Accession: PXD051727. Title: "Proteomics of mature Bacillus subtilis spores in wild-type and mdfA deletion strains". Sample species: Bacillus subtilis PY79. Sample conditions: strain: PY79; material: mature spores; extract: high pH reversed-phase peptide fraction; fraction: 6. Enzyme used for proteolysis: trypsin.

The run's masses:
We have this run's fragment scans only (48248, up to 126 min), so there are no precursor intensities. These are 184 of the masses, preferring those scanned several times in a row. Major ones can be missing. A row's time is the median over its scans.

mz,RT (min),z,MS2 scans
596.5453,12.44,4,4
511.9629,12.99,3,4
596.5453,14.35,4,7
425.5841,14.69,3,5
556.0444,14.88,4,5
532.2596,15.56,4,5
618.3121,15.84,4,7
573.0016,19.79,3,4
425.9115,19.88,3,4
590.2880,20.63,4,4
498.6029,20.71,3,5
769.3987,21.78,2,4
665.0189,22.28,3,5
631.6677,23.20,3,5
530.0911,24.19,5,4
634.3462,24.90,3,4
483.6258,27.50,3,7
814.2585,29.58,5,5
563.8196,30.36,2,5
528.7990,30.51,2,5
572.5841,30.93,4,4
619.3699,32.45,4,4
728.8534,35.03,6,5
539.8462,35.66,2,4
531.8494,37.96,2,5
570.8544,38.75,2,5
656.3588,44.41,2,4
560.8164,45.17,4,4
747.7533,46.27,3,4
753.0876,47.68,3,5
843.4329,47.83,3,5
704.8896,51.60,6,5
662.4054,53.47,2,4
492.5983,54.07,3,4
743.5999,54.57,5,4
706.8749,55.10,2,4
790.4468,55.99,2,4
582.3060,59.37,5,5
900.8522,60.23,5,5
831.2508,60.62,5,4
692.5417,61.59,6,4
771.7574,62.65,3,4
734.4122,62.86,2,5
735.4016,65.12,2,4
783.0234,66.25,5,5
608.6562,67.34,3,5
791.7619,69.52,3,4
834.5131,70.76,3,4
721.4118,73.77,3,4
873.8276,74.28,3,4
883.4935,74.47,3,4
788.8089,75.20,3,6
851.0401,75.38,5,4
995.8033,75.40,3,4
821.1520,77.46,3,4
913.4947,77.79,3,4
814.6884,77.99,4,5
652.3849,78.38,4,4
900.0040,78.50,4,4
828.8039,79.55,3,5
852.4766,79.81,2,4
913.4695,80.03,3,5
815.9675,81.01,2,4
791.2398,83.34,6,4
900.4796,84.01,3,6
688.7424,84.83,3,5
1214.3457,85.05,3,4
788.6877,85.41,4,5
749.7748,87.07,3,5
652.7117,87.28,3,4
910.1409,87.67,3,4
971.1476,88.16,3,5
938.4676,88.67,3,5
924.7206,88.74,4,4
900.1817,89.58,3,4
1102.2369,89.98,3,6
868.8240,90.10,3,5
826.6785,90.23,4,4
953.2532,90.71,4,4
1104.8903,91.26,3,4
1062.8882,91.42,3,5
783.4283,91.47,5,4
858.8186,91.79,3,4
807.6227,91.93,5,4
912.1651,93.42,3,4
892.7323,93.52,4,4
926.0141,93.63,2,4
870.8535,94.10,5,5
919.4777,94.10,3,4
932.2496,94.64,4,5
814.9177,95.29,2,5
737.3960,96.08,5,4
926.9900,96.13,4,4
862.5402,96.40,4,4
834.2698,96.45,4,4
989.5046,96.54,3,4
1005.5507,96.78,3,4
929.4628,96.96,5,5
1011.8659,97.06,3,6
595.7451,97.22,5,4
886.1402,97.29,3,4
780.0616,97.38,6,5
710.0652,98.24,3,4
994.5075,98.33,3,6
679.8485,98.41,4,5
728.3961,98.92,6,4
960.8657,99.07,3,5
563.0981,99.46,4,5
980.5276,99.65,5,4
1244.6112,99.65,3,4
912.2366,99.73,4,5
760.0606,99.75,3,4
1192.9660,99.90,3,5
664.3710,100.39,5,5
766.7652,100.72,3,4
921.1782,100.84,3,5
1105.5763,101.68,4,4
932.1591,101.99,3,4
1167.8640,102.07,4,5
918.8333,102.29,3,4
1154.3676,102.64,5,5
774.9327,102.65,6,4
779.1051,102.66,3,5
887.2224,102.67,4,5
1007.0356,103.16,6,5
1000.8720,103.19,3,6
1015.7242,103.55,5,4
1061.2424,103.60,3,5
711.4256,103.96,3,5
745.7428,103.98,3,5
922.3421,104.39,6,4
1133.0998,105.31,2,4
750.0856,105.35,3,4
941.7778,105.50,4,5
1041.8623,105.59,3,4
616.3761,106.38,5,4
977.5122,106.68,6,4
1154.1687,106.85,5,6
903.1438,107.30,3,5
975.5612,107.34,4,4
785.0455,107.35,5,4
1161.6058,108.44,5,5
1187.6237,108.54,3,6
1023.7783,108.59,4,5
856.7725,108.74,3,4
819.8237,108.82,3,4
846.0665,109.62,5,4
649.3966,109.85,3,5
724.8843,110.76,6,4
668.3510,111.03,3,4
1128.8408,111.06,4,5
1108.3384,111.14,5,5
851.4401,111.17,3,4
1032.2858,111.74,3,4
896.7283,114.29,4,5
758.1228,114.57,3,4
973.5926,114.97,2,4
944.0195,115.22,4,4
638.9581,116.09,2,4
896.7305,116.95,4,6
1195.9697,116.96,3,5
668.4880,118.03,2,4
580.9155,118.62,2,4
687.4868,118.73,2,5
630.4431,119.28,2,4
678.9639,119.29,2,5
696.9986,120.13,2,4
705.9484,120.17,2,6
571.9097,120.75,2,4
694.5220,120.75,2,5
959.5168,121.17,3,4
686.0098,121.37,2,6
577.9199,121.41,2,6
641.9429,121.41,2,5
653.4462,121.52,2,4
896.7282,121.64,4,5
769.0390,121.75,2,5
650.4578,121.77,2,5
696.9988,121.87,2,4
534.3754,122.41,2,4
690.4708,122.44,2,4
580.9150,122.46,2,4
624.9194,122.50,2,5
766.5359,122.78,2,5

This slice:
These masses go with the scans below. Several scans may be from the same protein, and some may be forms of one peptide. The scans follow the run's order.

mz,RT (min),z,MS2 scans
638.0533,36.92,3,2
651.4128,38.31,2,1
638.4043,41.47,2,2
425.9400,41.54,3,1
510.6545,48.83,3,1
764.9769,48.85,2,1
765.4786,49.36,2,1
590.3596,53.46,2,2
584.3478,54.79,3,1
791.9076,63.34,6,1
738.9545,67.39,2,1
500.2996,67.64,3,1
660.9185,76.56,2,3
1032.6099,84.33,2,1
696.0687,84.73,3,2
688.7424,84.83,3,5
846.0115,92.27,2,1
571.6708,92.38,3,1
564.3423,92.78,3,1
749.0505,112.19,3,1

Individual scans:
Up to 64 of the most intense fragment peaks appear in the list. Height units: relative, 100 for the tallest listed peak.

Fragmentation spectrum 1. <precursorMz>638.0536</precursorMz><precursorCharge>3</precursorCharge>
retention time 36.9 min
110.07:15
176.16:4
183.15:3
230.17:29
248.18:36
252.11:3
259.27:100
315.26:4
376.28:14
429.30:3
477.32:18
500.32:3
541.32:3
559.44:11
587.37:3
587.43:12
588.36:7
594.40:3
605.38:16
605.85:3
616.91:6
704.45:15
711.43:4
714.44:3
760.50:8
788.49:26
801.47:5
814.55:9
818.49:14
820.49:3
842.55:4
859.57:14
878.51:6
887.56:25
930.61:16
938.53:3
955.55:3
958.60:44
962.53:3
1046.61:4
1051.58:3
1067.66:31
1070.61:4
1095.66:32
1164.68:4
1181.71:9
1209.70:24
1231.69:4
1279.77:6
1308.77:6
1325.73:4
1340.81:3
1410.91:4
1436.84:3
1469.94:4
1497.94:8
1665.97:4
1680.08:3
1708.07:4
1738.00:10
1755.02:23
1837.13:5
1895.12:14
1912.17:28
Best candidate: (+229.16)-K(+229.16)PGTPNK(+229.16)SPIEG (probable, 90%)
Source protein: Ribosomal RNA small subunit methyltransferase G (rsmG, P25813)
Peak assignments:
m/z 230.17: cleaved tag
m/z 559.44: a1
m/z 587.43: b1
m/z 814.55: a4
m/z 842.55: b4
m/z 1070.61: y8
m/z 1325.73: y11
m/z 1410.91: b7
m/z 1469.94: a8
m/z 1497.94: b8
m/z 1680.08: a10
m/z 1708.07: b10
m/z 1837.13: b11

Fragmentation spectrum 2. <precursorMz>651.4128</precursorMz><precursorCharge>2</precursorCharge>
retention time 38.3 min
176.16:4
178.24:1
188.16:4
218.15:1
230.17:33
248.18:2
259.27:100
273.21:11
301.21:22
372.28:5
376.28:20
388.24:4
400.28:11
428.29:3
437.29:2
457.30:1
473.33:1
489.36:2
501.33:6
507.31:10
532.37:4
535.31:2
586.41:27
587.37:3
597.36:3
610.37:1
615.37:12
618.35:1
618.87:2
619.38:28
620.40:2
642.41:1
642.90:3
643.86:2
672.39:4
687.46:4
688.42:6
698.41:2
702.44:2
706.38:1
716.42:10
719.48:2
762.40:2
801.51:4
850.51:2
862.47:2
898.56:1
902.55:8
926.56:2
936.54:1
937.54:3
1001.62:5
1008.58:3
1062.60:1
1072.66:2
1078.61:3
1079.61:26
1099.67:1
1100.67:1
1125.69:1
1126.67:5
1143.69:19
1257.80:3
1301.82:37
Best candidate: (+229.16)-AVTNTPIK(+229.16) (confident, 99%)
Source protein: Signal recognition particle protein (ffh, P37105)
Peak assignments:
m/z 230.17: cleaved tag
m/z 273.21: a1
m/z 301.21: b1
m/z 372.28: a2
m/z 376.28: y1
m/z 400.28: b2
m/z 473.33: a3
m/z 489.36: y2
m/z 501.33: b3
m/z 586.41: y3
m/z 587.37: a4
m/z 597.36: b4-H2O
m/z 615.37: b4
m/z 642.41: parent-H2O++
m/z 642.90: parent-NH3++
m/z 687.46: y4
m/z 688.42: a5
m/z 698.41: b5-H2O
m/z 716.42: b5
m/z 801.51: y5
m/z 898.56: a7
m/z 902.55: y6
m/z 926.56: b7
m/z 1001.62: y7
m/z 1301.82: parent

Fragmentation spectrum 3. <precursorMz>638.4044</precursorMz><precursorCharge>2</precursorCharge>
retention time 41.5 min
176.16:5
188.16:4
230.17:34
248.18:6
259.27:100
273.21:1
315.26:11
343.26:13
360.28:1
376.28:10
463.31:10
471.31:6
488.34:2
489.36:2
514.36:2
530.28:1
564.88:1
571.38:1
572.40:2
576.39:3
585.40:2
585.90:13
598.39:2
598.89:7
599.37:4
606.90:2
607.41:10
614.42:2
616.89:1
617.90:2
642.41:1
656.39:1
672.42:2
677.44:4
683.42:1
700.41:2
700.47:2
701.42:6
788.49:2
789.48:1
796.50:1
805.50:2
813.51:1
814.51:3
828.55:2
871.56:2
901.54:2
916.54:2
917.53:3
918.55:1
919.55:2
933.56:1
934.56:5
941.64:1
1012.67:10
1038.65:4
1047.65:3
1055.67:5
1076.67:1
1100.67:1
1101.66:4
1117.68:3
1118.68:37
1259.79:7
Best candidate: (+229.16)-LQQTISK(+229.16) (confident, 99%)
Source protein: Signal recognition particle protein (ffh, P37105)
Peak assignments:
m/z 230.17: cleaved tag
m/z 315.26: a1
m/z 343.26: b1
m/z 376.28: y1
m/z 463.31: y2
m/z 471.31: b2
m/z 571.38: a3
m/z 576.39: y3
m/z 599.37: b3
m/z 677.44: y4
m/z 805.50: y5
m/z 813.51: b5
m/z 916.54: y6-NH3
m/z 933.56: y6

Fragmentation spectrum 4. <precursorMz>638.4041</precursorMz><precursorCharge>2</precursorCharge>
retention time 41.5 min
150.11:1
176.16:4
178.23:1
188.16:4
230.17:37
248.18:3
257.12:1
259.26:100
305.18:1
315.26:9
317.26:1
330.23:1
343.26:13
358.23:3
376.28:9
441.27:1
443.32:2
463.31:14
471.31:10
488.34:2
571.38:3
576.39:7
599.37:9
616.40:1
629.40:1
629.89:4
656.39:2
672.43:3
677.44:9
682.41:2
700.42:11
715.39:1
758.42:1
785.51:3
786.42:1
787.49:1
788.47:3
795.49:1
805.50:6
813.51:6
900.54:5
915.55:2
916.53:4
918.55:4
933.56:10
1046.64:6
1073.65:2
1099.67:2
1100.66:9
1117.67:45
The same precursor as scan 3 and at about the same time. The peaks in common include scan 3's b3, b5, y1, y2, y3, y4, y5 and y6.
Best candidate: (+229.16)-LQQTISK(+229.16) (confident, 99%)
Source protein: Signal recognition particle protein (ffh, P37105)
Peak assignments:
m/z 230.17: cleaved tag
m/z 315.26: a1
m/z 343.26: b1
m/z 376.28: y1
m/z 443.32: a2
m/z 463.31: y2
m/z 471.31: b2
m/z 571.38: a3
m/z 576.39: y3
m/z 599.37: b3
m/z 629.40: parent-H2O++
m/z 629.89: parent-NH3++
m/z 672.43: a4
m/z 677.44: y4
m/z 682.41: b4-H2O
m/z 700.42: b4
m/z 785.51: a5
m/z 787.49: y5-H2O
m/z 788.47: y5-NH3
m/z 795.49: b5-H2O
m/z 805.50: y5
m/z 813.51: b5
m/z 900.54: b6
m/z 915.55: y6-H2O
m/z 916.53: y6-NH3
m/z 933.56: y6

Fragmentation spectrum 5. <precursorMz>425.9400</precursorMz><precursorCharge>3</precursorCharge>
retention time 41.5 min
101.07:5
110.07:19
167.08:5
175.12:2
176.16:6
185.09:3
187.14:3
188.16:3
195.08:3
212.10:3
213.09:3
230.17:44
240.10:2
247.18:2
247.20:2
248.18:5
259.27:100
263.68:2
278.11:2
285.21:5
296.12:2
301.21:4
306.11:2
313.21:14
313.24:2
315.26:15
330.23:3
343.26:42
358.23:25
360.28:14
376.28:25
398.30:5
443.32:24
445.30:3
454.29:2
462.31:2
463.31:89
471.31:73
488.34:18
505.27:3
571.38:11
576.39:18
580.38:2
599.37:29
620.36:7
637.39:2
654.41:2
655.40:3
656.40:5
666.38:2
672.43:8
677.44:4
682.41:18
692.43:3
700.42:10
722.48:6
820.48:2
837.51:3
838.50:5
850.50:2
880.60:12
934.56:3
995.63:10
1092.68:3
Same neutral mass as scan 3, in a different charge state and at about the same time. Shared peaks include scan 3's b1, b2, b3, y1, y2, y3 and y4.
Best candidate: (+229.16)-LQQTISK(+229.16) (confident, 99%)
Source protein: Signal recognition particle protein (ffh, P37105)
Peak assignments:
m/z 101.07: imm(Q)
m/z 230.17: cleaved tag
m/z 315.26: a1
m/z 343.26: b1
m/z 376.28: y1
m/z 443.32: a2
m/z 445.30: y2-H2O
m/z 454.29: b2-NH3
m/z 463.31: y2
m/z 471.31: b2
m/z 571.38: a3
m/z 576.39: y3
m/z 599.37: b3
m/z 672.43: a4
m/z 677.44: y4
m/z 682.41: b4-H2O
m/z 700.42: b4

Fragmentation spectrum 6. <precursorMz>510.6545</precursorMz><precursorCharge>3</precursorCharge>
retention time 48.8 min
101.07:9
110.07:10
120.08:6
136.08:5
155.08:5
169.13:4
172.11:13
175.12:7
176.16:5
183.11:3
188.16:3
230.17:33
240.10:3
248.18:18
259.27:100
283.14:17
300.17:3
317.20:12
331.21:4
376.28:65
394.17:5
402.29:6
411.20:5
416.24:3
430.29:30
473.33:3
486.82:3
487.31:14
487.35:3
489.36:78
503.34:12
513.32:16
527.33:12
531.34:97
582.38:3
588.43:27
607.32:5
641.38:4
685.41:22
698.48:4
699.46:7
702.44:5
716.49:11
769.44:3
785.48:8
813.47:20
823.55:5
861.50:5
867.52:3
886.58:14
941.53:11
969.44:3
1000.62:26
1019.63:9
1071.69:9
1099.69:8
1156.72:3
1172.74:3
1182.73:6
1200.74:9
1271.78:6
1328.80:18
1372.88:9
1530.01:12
Best candidate: (+229.16)-SLTPGQQVIK(+229.16) isolated at M+1 (confident, 99%)
Source protein: Signal recognition particle protein (ffh, P37105)
Peak assignments:
m/z 101.07: imm(Q)
m/z 155.08: int PG
m/z 230.17: cleaved tag
m/z 283.14: int PGQ
m/z 317.20: b1
m/z 376.28: y1
m/z 402.29: a2
m/z 411.20: int PGQQ
m/z 430.29: b2
m/z 489.36: y2
m/z 503.34: a3
m/z 513.32: b3-H2O
m/z 531.34: b3
m/z 588.43: y3
m/z 685.41: b5
m/z 698.48: y4-H2O
m/z 699.46: y4-NH3
m/z 716.49: y4
m/z 785.48: a6
m/z 813.47: b6
m/z 941.53: b7

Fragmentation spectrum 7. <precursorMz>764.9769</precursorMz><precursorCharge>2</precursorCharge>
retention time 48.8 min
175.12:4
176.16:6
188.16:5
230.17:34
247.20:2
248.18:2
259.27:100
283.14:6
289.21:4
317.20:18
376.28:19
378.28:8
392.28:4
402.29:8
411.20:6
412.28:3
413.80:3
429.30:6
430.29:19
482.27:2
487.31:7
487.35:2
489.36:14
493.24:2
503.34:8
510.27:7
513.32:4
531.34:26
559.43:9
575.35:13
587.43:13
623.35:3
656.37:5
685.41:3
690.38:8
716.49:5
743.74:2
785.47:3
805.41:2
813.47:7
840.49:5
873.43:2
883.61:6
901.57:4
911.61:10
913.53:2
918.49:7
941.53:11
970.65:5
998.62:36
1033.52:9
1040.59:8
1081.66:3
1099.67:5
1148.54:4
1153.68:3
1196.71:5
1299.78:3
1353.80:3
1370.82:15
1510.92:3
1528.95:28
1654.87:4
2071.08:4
Best candidate: (+229.16)-SLTPGQQVIK(+229.16) (confident, 99%)
Source protein: Signal recognition particle protein (ffh, P37105)
Peak assignments:
m/z 230.17: cleaved tag
m/z 283.14: int PGQ
m/z 289.21: a1
m/z 317.20: b1
m/z 376.28: y1
m/z 402.29: a2
m/z 411.20: int PGQQ
m/z 412.28: b2-H2O
m/z 430.29: b2
m/z 489.36: y2
m/z 503.34: a3
m/z 510.27: int PGQQV
m/z 513.32: b3-H2O
m/z 531.34: b3
m/z 623.35: int PGQQVI
m/z 685.41: b5
m/z 716.49: y4
m/z 785.47: a6
m/z 813.47: b6
m/z 901.57: y6
m/z 913.53: a7
m/z 941.53: b7
m/z 998.62: y7
m/z 1040.59: b8
m/z 1081.66: y8-H2O
m/z 1099.67: y8
m/z 1153.68: b9
m/z 1528.95: parent

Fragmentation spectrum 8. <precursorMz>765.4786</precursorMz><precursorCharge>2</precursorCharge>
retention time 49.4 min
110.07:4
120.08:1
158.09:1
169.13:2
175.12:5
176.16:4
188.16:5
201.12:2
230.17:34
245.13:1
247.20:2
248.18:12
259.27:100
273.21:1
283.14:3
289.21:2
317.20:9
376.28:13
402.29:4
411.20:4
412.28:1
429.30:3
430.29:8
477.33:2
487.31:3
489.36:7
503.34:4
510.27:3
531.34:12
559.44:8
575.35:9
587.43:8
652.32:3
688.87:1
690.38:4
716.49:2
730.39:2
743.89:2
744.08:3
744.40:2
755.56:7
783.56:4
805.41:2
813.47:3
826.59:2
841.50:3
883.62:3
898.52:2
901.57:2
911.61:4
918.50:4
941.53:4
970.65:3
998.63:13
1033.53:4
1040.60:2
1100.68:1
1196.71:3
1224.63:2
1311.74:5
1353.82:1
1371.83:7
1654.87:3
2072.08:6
Best candidate: (+229.16)-SLTPGQQVIK(+229.16) isolated at M+1 (confident, 99%)
Source protein: Signal recognition particle protein (ffh, P37105)
Peak assignments:
m/z 230.17: cleaved tag
m/z 283.14: int PGQ
m/z 289.21: a1
m/z 317.20: b1
m/z 376.28: y1
m/z 402.29: a2
m/z 411.20: int PGQQ
m/z 412.28: b2-H2O
m/z 430.29: b2
m/z 489.36: y2
m/z 503.34: a3
m/z 510.27: int PGQQV
m/z 531.34: b3
m/z 716.49: y4
m/z 813.47: b6
m/z 901.57: y6
m/z 941.53: b7
m/z 998.63: y7
m/z 1040.60: b8

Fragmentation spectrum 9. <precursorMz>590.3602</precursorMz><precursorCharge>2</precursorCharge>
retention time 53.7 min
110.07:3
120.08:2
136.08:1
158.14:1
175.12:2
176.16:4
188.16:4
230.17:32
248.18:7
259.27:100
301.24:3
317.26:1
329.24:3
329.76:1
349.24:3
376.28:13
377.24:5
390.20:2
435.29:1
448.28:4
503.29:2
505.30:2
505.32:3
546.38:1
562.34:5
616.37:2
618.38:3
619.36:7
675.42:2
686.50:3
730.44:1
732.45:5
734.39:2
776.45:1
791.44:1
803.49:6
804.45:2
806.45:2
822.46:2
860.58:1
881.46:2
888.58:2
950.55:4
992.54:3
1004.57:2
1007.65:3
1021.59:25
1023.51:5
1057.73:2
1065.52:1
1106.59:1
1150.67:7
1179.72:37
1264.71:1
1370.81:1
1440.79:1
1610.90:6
Best candidate: (+229.16)-FAGLGEK(+229.16) (confident, 99%)
Source protein: Signal recognition particle protein (ffh, P37105)
Peak assignments:
m/z 120.08: imm(F)
m/z 230.17: cleaved tag
m/z 349.24: a1
m/z 376.28: y1
m/z 377.24: b1
m/z 448.28: b2
m/z 505.30: b3
m/z 505.32: y2
m/z 562.34: y3
m/z 618.38: b4
m/z 732.45: y5
m/z 776.45: a6
m/z 803.49: y6
m/z 804.45: b6
m/z 1179.72: parent

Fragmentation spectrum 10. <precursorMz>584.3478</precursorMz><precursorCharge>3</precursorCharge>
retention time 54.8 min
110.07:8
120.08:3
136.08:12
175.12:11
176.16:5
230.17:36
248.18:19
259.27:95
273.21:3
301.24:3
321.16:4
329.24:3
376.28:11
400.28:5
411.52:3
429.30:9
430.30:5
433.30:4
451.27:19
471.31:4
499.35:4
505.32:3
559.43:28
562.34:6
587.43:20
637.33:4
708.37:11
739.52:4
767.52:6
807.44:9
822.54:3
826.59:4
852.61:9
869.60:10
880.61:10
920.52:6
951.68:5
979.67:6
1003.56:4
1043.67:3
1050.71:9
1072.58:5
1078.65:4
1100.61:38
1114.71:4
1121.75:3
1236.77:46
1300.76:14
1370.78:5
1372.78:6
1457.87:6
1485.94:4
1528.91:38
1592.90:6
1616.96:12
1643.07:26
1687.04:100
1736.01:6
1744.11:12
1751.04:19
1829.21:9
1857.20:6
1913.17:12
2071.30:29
Best candidate: (+229.16)-K(+229.16)PM(+15.99)LVAADIYR (probable, 95%)
Source protein: Signal recognition particle protein (ffh, P37105)
Peak assignments:
m/z 136.08: imm(Y)
m/z 175.12: y1
m/z 230.17: cleaved tag
m/z 321.16: y2-NH3
m/z 451.27: y3
m/z 559.43: a1
m/z 587.43: b1
m/z 637.33: y5
m/z 708.37: y6
m/z 767.52: b3-CH4SO
m/z 807.44: y7
m/z 880.61: b4-CH4SO
m/z 920.52: y8
m/z 979.67: b5-CH4SO
m/z 1003.56: y9-CH4SO
m/z 1043.67: b5
m/z 1050.71: b6-CH4SO
m/z 1100.61: y10-CH4SO
m/z 1114.71: b6
m/z 1121.75: b7-CH4SO
m/z 1236.77: b8-CH4SO
m/z 1751.04: parent

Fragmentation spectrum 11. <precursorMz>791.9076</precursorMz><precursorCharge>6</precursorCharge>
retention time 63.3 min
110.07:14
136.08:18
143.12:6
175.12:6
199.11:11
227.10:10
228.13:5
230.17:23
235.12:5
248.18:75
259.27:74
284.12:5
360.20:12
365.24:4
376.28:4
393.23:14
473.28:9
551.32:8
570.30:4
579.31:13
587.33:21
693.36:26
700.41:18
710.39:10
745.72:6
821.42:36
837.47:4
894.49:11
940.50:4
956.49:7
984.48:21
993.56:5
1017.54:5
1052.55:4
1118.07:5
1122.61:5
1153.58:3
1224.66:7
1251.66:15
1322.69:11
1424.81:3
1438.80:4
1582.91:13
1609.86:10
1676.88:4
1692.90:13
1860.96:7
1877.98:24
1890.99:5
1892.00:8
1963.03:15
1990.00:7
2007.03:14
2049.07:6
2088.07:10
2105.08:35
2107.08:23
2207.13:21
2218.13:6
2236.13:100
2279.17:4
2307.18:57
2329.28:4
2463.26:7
Best candidate: no peptide assigned

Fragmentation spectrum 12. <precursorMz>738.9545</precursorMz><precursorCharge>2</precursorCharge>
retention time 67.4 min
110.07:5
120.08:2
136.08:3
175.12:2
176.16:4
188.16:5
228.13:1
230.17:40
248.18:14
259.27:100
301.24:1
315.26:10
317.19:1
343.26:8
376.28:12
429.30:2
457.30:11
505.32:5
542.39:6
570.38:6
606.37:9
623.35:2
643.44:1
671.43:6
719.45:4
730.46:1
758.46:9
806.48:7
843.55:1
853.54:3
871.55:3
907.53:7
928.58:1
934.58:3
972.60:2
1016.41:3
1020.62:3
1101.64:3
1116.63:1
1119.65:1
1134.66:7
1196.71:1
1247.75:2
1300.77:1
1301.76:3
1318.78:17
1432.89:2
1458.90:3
Best candidate: (+229.16)-INLTSITEK(+229.16) (confident, 99%)
Source protein: Ribosomal RNA small subunit methyltransferase G (rsmG, P25813)
Peak assignments:
m/z 230.17: cleaved tag
m/z 315.26: a1
m/z 343.26: b1
m/z 376.28: y1
m/z 429.30: a2
m/z 457.30: b2
m/z 505.32: y2
m/z 542.39: a3
m/z 570.38: b3
m/z 606.37: y3
m/z 643.44: a4
m/z 671.43: b4
m/z 719.45: y4
m/z 758.46: b5
m/z 806.48: y5
m/z 843.55: a6
m/z 853.54: b6-H2O
m/z 871.55: b6
m/z 907.53: y6
m/z 972.60: b7
m/z 1020.62: y7
m/z 1101.64: b8
m/z 1134.66: y8

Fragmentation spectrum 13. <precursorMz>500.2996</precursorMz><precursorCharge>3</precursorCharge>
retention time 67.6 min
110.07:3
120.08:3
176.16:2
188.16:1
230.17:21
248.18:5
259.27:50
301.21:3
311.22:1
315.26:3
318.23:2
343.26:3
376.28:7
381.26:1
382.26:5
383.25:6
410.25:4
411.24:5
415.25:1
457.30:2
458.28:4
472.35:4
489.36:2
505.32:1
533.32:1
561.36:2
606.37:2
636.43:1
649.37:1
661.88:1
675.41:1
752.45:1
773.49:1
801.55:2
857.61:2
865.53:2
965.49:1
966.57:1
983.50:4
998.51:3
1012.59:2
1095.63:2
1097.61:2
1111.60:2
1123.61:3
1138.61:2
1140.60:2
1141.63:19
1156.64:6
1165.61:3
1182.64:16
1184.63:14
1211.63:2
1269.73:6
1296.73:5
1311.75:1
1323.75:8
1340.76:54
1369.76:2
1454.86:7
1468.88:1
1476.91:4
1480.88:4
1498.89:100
Best candidate: no peptide assigned

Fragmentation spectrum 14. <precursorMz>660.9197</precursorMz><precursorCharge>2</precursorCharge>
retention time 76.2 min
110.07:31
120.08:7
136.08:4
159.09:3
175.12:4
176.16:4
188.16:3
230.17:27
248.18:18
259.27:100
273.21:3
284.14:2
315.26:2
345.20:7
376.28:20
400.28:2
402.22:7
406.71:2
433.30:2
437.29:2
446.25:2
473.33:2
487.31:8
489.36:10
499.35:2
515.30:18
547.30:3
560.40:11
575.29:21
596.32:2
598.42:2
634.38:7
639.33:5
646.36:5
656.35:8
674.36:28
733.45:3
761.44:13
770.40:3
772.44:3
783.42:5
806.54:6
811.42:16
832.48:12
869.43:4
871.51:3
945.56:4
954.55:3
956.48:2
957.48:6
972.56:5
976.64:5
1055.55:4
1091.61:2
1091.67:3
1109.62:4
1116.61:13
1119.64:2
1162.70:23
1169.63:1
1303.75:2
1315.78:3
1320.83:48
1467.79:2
Best candidate: (+229.16)-N(+0.98)GLFVALK(+229.16) (confident, 99%)
Source protein: Ribosomal RNA small subunit methyltransferase G (rsmG, P25813)
Peak assignments:
m/z 120.08: imm(F)
m/z 230.17: cleaved tag
m/z 345.20: b1
m/z 376.28: y1
m/z 402.22: b2
m/z 487.31: a3
m/z 489.36: y2
m/z 515.30: b3
m/z 560.40: y3
m/z 733.45: a5
m/z 761.44: b5
m/z 806.54: y5
m/z 832.48: b6
m/z 945.56: b7
m/z 976.64: y7
m/z 1320.83: parent

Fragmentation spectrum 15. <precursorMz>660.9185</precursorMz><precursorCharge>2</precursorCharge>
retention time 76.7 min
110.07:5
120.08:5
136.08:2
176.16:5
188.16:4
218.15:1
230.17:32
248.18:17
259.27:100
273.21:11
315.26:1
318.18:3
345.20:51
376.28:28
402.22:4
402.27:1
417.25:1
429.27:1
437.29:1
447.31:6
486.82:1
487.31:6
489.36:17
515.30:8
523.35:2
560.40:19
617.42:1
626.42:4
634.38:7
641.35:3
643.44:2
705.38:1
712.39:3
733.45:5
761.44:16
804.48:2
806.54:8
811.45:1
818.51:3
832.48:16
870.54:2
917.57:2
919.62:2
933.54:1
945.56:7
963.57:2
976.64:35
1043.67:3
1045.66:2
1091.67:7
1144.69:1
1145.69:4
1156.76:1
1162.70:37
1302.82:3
Same precursor as scan 14. Recurring here: that scan's b5, b6, b7, y1, y2, y3, y5 and y7.
Best candidate: (+229.16)-N(+0.98)GLFVALK(+229.16) (confident, 99%)
Source protein: Ribosomal RNA small subunit methyltransferase G (rsmG, P25813)
Peak assignments:
m/z 120.08: imm(F)
m/z 230.17: cleaved tag
m/z 318.18: int GLF
m/z 345.20: b1
m/z 376.28: y1
m/z 402.22: b2
m/z 417.25: int GLFV
m/z 487.31: a3
m/z 489.36: y2
m/z 515.30: b3
m/z 560.40: y3
m/z 733.45: a5
m/z 761.44: b5
m/z 804.48: a6
m/z 806.54: y5
m/z 832.48: b6
m/z 917.57: a7
m/z 919.62: y6
m/z 945.56: b7
m/z 976.64: y7

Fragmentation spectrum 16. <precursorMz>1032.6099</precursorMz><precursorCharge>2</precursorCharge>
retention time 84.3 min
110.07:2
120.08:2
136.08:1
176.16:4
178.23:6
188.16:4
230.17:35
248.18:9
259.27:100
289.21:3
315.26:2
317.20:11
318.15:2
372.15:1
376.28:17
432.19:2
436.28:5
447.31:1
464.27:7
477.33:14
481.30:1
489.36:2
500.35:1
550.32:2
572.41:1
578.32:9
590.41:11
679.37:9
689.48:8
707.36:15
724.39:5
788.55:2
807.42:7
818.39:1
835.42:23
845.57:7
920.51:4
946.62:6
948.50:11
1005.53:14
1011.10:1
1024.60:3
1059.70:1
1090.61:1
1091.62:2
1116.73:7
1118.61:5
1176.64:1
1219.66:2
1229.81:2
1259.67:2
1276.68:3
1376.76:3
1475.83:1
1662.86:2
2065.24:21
Best candidate: (+229.16)-SFNEQLGLTGVVLTK(+229.16) (confident, 99%)
Source protein: Signal recognition particle protein (ffh, P37105)
Peak assignments:
m/z 120.08: imm(F)
m/z 230.17: cleaved tag
m/z 289.21: a1
m/z 317.20: b1
m/z 372.15: int NEQ
m/z 376.28: y1
m/z 436.28: a2
m/z 464.27: b2
m/z 477.33: y2
m/z 550.32: a3
m/z 572.41: y3-H2O
m/z 578.32: b3
m/z 590.41: y3
m/z 679.37: a4
m/z 689.48: y4
m/z 707.36: b4
m/z 788.55: y5
m/z 807.42: a5
m/z 818.39: b5-NH3
m/z 835.42: b5
m/z 845.57: y6
m/z 920.51: a6
m/z 946.62: y7
m/z 948.50: b6
m/z 1005.53: b7
m/z 1059.70: y8
m/z 1116.73: y9
m/z 1118.61: b8
m/z 1219.66: b9
m/z 1229.81: y10
m/z 1276.68: b10

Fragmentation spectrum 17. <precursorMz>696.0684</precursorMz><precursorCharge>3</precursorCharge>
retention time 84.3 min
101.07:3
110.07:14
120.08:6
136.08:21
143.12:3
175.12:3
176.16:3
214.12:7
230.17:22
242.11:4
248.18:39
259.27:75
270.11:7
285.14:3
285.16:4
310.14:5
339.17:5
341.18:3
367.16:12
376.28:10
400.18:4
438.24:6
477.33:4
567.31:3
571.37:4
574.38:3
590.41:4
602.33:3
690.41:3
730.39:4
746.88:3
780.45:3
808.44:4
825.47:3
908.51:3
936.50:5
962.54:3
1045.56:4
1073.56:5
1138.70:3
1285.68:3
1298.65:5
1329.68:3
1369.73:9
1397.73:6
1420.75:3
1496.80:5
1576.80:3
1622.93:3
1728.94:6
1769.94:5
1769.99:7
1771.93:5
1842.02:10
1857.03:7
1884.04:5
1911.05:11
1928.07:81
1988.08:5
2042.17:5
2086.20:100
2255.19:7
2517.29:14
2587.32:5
Best candidate: unknown

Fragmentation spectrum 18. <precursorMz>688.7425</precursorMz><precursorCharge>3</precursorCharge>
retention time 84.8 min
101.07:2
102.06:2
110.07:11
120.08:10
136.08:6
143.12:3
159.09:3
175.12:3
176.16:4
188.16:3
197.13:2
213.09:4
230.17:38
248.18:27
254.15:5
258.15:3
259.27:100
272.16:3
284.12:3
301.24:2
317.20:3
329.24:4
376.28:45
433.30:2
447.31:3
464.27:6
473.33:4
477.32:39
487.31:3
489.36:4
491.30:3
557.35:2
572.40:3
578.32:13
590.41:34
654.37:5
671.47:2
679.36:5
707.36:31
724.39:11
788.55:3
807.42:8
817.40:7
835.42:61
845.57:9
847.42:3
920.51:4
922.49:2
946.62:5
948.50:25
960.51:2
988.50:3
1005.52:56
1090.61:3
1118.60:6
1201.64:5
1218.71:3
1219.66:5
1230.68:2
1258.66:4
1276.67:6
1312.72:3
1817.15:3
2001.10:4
Same neutral mass as scan 16, at another charge and at about the same time. The peaks in common include scan 16's b9, b10, y1, y2, y3, y5, y6 and y7.
Best candidate: (+229.16)-SFNEQLGLTGVVLTK(+229.16) (confident, 99%)
Source protein: Signal recognition particle protein (ffh, P37105)
Peak assignments:
m/z 101.07: imm(Q)
m/z 102.06: imm(E)
m/z 120.08: imm(F)
m/z 230.17: cleaved tag
m/z 254.15: int GLT-H2O
m/z 258.15: int TGV
m/z 272.16: int GLT
m/z 317.20: b1
m/z 376.28: y1
m/z 464.27: b2
m/z 477.32: y2
m/z 572.40: y3-H2O
m/z 578.32: b3
m/z 590.41: y3
m/z 671.47: y4-H2O
m/z 679.36: a4
m/z 707.36: b4
m/z 788.55: y5
m/z 807.42: a5
m/z 817.40: b5-H2O
m/z 835.42: b5
m/z 845.57: y6
m/z 920.51: a6
m/z 946.62: y7
m/z 948.50: b6
m/z 988.50: b7-NH3
m/z 1005.52: b7
m/z 1090.61: a8
m/z 1118.60: b8
m/z 1201.64: b9-H2O
m/z 1219.66: b9
m/z 1258.66: b10-H2O
m/z 1276.67: b10

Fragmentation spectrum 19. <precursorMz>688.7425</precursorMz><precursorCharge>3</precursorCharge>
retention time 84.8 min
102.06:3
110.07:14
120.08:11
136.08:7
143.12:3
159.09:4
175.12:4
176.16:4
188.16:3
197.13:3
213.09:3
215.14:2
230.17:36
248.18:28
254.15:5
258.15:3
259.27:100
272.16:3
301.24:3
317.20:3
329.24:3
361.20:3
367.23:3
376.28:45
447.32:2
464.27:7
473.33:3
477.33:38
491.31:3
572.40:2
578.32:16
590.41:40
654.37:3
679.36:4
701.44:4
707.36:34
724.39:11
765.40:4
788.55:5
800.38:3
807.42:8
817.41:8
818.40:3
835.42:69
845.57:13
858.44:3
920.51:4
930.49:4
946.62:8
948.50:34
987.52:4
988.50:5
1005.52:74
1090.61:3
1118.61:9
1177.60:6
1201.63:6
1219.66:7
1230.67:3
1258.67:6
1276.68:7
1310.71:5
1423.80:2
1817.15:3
The same precursor as scan 18 and at about the same time. Shared peaks include scan 18's b9, b10, y1, y2, y3, y5, y6 and y7.
Best candidate: (+229.16)-SFNEQLGLTGVVLTK(+229.16) (confident, 99%)
Source protein: Signal recognition particle protein (ffh, P37105)
Peak assignments:
m/z 102.06: imm(E)
m/z 120.08: imm(F)
m/z 197.13: int LT-H2O
m/z 215.14: int LT
m/z 230.17: cleaved tag
m/z 254.15: int GLT-H2O
m/z 258.15: int TGV
m/z 272.16: int GLT
m/z 317.20: b1
m/z 376.28: y1
m/z 464.27: b2
m/z 477.33: y2
m/z 572.40: y3-H2O
m/z 578.32: b3
m/z 590.41: y3
m/z 679.36: a4
m/z 707.36: b4
m/z 788.55: y5
m/z 807.42: a5
m/z 817.41: b5-H2O
m/z 818.40: b5-NH3
m/z 835.42: b5
m/z 845.57: y6
m/z 920.51: a6
m/z 930.49: b6-H2O
m/z 946.62: y7
m/z 948.50: b6
m/z 987.52: b7-H2O
m/z 988.50: b7-NH3
m/z 1005.52: b7
m/z 1090.61: a8
m/z 1118.61: b8
m/z 1219.66: b9
m/z 1258.67: b10-H2O
m/z 1276.68: b10

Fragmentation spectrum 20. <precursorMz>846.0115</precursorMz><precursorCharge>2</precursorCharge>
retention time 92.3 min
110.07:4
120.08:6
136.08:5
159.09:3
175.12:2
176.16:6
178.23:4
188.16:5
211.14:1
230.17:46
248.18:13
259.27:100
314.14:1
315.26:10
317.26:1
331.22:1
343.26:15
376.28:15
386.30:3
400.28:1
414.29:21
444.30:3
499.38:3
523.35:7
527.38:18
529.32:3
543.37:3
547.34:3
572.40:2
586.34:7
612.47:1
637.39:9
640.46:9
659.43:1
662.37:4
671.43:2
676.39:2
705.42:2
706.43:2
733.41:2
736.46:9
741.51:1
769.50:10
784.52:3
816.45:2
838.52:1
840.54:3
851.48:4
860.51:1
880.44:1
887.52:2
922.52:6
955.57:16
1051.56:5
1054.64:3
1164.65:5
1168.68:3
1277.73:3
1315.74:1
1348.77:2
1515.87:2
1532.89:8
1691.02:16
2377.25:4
Best candidate: (+229.16)-LALLEADVNFK(+229.16) (confident, 99%)
Source protein: Signal recognition particle protein (ffh, P37105)
Peak assignments:
m/z 120.08: imm(F)
m/z 230.17: cleaved tag
m/z 315.26: a1
m/z 343.26: b1
m/z 376.28: y1
m/z 386.30: a2
m/z 414.29: b2
m/z 499.38: a3
m/z 523.35: y2
m/z 527.38: b3
m/z 612.47: a4
m/z 637.39: y3
m/z 640.46: b4
m/z 736.46: y4
m/z 741.51: a5
m/z 769.50: b5
m/z 840.54: b6
m/z 851.48: y5
m/z 922.52: y6
m/z 955.57: b7
m/z 1051.56: y7
m/z 1054.64: b8
m/z 1164.65: y8
m/z 1168.68: b9
m/z 1277.73: y9
m/z 1315.74: b10
m/z 1348.77: y10
m/z 1691.02: parent

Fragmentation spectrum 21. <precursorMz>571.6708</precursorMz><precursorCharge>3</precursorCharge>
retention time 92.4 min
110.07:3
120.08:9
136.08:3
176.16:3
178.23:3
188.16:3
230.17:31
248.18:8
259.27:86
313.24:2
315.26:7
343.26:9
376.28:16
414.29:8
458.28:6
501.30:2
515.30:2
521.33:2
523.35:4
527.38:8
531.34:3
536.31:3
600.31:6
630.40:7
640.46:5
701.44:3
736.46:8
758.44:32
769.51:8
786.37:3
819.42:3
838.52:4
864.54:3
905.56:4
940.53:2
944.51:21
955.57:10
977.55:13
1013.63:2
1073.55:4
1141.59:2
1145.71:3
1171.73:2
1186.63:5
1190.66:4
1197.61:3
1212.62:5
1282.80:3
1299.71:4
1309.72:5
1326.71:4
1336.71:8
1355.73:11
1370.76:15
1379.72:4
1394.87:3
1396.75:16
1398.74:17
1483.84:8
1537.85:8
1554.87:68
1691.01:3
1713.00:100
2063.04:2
Relative to scan 20, this peptide measures about 21.98 Da heavier. The peaks in common include scan 20's b1, b2, b3, b4, b5, y1, y2 and y4. Shifted by that mass: scan 20's b7 to 977.55, b9 to 1190.66, y6 to 944.51, y7 to 1073.55, y8 to 1186.63.
Best candidate: (+229.16)-LALLEADVNFK(+229.16), carrying a sodium ion in place of a proton (+21.982 Da) at an undetermined site (probable, 90%)
Source protein: Signal recognition particle protein (ffh, P37105)
Peak assignments:
m/z 120.08: imm(F)
m/z 230.17: cleaved tag
m/z 315.26: a1
m/z 343.26: b1
m/z 376.28: y1
m/z 414.29: b2
m/z 523.35: y2
m/z 527.38: b3
m/z 640.46: b4
m/z 736.46: y4
m/z 769.51: b5
m/z 944.51: y6
m/z 977.55: b7
m/z 1073.55: y7
m/z 1186.63: y8
m/z 1190.66: b9
m/z 1299.71: y9
m/z 1370.76: y10
m/z 1713.00: parent

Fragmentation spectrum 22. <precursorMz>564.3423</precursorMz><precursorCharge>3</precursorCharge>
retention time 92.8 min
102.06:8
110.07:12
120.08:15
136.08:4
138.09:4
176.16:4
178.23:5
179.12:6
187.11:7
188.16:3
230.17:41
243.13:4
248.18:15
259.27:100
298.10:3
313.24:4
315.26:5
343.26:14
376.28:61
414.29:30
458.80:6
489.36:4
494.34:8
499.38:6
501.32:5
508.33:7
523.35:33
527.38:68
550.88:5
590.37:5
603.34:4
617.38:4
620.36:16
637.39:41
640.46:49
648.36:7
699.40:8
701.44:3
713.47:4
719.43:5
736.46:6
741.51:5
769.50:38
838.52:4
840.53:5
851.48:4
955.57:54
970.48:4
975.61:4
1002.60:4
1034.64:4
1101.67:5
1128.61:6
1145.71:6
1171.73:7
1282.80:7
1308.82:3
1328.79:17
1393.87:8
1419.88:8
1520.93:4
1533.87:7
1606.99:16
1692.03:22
The same neutral mass as scan 20, in a different charge state. Recurring here: that scan's b5, b6, b7, y1, y2, y3, y4 and y5.
Best candidate: (+229.16)-LALLEADVNFK(+229.16) (confident, 99%)
Source protein: Signal recognition particle protein (ffh, P37105)
Peak assignments:
m/z 102.06: imm(E)
m/z 120.08: imm(F)
m/z 230.17: cleaved tag
m/z 243.13: int LE
m/z 315.26: a1
m/z 343.26: b1
m/z 376.28: y1
m/z 414.29: b2
m/z 499.38: a3
m/z 523.35: y2
m/z 527.38: b3
m/z 620.36: y3-NH3
m/z 637.39: y3
m/z 640.46: b4
m/z 719.43: y4-NH3
m/z 736.46: y4
m/z 741.51: a5
m/z 769.50: b5
m/z 840.53: b6
m/z 851.48: y5
m/z 955.57: b7

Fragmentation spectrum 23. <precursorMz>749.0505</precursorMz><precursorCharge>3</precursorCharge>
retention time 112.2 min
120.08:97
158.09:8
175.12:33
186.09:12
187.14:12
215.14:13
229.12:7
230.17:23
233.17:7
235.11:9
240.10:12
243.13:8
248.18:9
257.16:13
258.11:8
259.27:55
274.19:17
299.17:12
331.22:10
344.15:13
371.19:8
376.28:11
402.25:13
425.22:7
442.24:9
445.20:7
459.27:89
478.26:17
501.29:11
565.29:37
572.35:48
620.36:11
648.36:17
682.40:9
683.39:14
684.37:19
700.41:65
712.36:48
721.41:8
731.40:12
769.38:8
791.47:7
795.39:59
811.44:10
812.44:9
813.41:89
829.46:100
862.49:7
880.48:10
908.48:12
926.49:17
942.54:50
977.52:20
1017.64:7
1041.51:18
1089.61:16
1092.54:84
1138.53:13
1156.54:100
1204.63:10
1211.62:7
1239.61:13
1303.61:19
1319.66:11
Best candidate: (+229.16)-TM(+15.99)SFTLDDFLEQLGQVR (confident, 99%)
Source protein: Signal recognition particle protein (ffh, P37105)
Peak assignments:
m/z 120.08: imm(F)
m/z 158.09: y1-NH3
m/z 175.12: y1
m/z 186.09: int GQ
m/z 187.14: int TL-CO
m/z 215.14: int TL
m/z 229.12: int LD
m/z 230.17: cleaved tag
m/z 235.11: int SF
m/z 240.10: int EQ-H2O
m/z 243.13: int LE
m/z 257.16: y2-NH3
m/z 258.11: int EQ
m/z 274.19: y2
m/z 299.17: int QLG
m/z 331.22: b1
m/z 344.15: int LDD
m/z 371.19: int LEQ
m/z 402.25: y3
m/z 442.24: y4-NH3
m/z 445.20: int TLDD
m/z 459.27: y4
m/z 478.26: b2
m/z 501.29: b3-CH4SO
m/z 565.29: b3
m/z 572.35: y5
m/z 648.36: b4-CH4SO
m/z 683.39: y6-NH3
m/z 700.41: y6
m/z 712.36: b4
m/z 795.39: b5-H2O
m/z 811.44: y7-H2O
m/z 813.41: b5
m/z 829.46: y7
m/z 862.49: b6-CH4SO
m/z 908.48: b6-H2O
m/z 926.49: b6
m/z 942.54: y8
m/z 977.52: b7-CH4SO
m/z 1041.51: b7
m/z 1089.61: y9
m/z 1092.54: b8-CH4SO
m/z 1138.53: b8-H2O
m/z 1156.54: b8
m/z 1204.63: y10
m/z 1239.61: b9-CH4SO
m/z 1303.61: b9
m/z 1319.66: y11

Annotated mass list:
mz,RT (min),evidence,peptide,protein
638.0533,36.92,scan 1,(+229.16)-K(+229.16)PGTPNK(+229.16)SPIEG,rsmG
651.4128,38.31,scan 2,(+229.16)-AVTNTPIK(+229.16),ffh
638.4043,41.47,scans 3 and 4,(+229.16)-LQQTISK(+229.16),ffh
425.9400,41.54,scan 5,(+229.16)-LQQTISK(+229.16),ffh
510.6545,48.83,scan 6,(+229.16)-SLTPGQQVIK(+229.16) isolated at M+1,ffh
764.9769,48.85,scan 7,(+229.16)-SLTPGQQVIK(+229.16),ffh
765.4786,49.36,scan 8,(+229.16)-SLTPGQQVIK(+229.16) isolated at M+1,ffh
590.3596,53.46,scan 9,(+229.16)-FAGLGEK(+229.16),ffh
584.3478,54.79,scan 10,(+229.16)-K(+229.16)PM(+15.99)LVAADIYR,ffh
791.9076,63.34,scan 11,not assigned,-
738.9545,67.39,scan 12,(+229.16)-INLTSITEK(+229.16),rsmG
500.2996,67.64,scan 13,not assigned,-
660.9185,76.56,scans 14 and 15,(+229.16)-N(+0.98)GLFVALK(+229.16),rsmG
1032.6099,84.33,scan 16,(+229.16)-SFNEQLGLTGVVLTK(+229.16),ffh
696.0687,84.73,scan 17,not assigned,-
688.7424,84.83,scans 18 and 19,(+229.16)-SFNEQLGLTGVVLTK(+229.16),ffh
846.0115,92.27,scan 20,(+229.16)-LALLEADVNFK(+229.16),ffh
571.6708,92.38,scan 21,(+229.16)-LALLEADVNFK(+229.16) + a sodium ion in place of a proton (+21.982 Da) (site open),ffh
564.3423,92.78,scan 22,(+229.16)-LALLEADVNFK(+229.16),ffh
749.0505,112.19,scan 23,(+229.16)-TM(+15.99)SFTLDDFLEQLGQVR,ffh

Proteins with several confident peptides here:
- Scans 1, 12, 14 and 15: 3 peptides of Ribosomal RNA small subunit methyltransferase G (rsmG, P25813). These scans cover residues 39-47, 166-173 and 228-239 of its 239 residues.
- Scans 2, 3, 4, 5, 6, 7, 8, 9, 10, 16, 18, 19, 20, 21, 22 and 23: 8 peptides of Signal recognition particle protein (ffh, P37105). These scans cover residues 10-16, 37-47, 68-77, 132-142, 236-250, 265-279 and 326-342 of its 446 residues.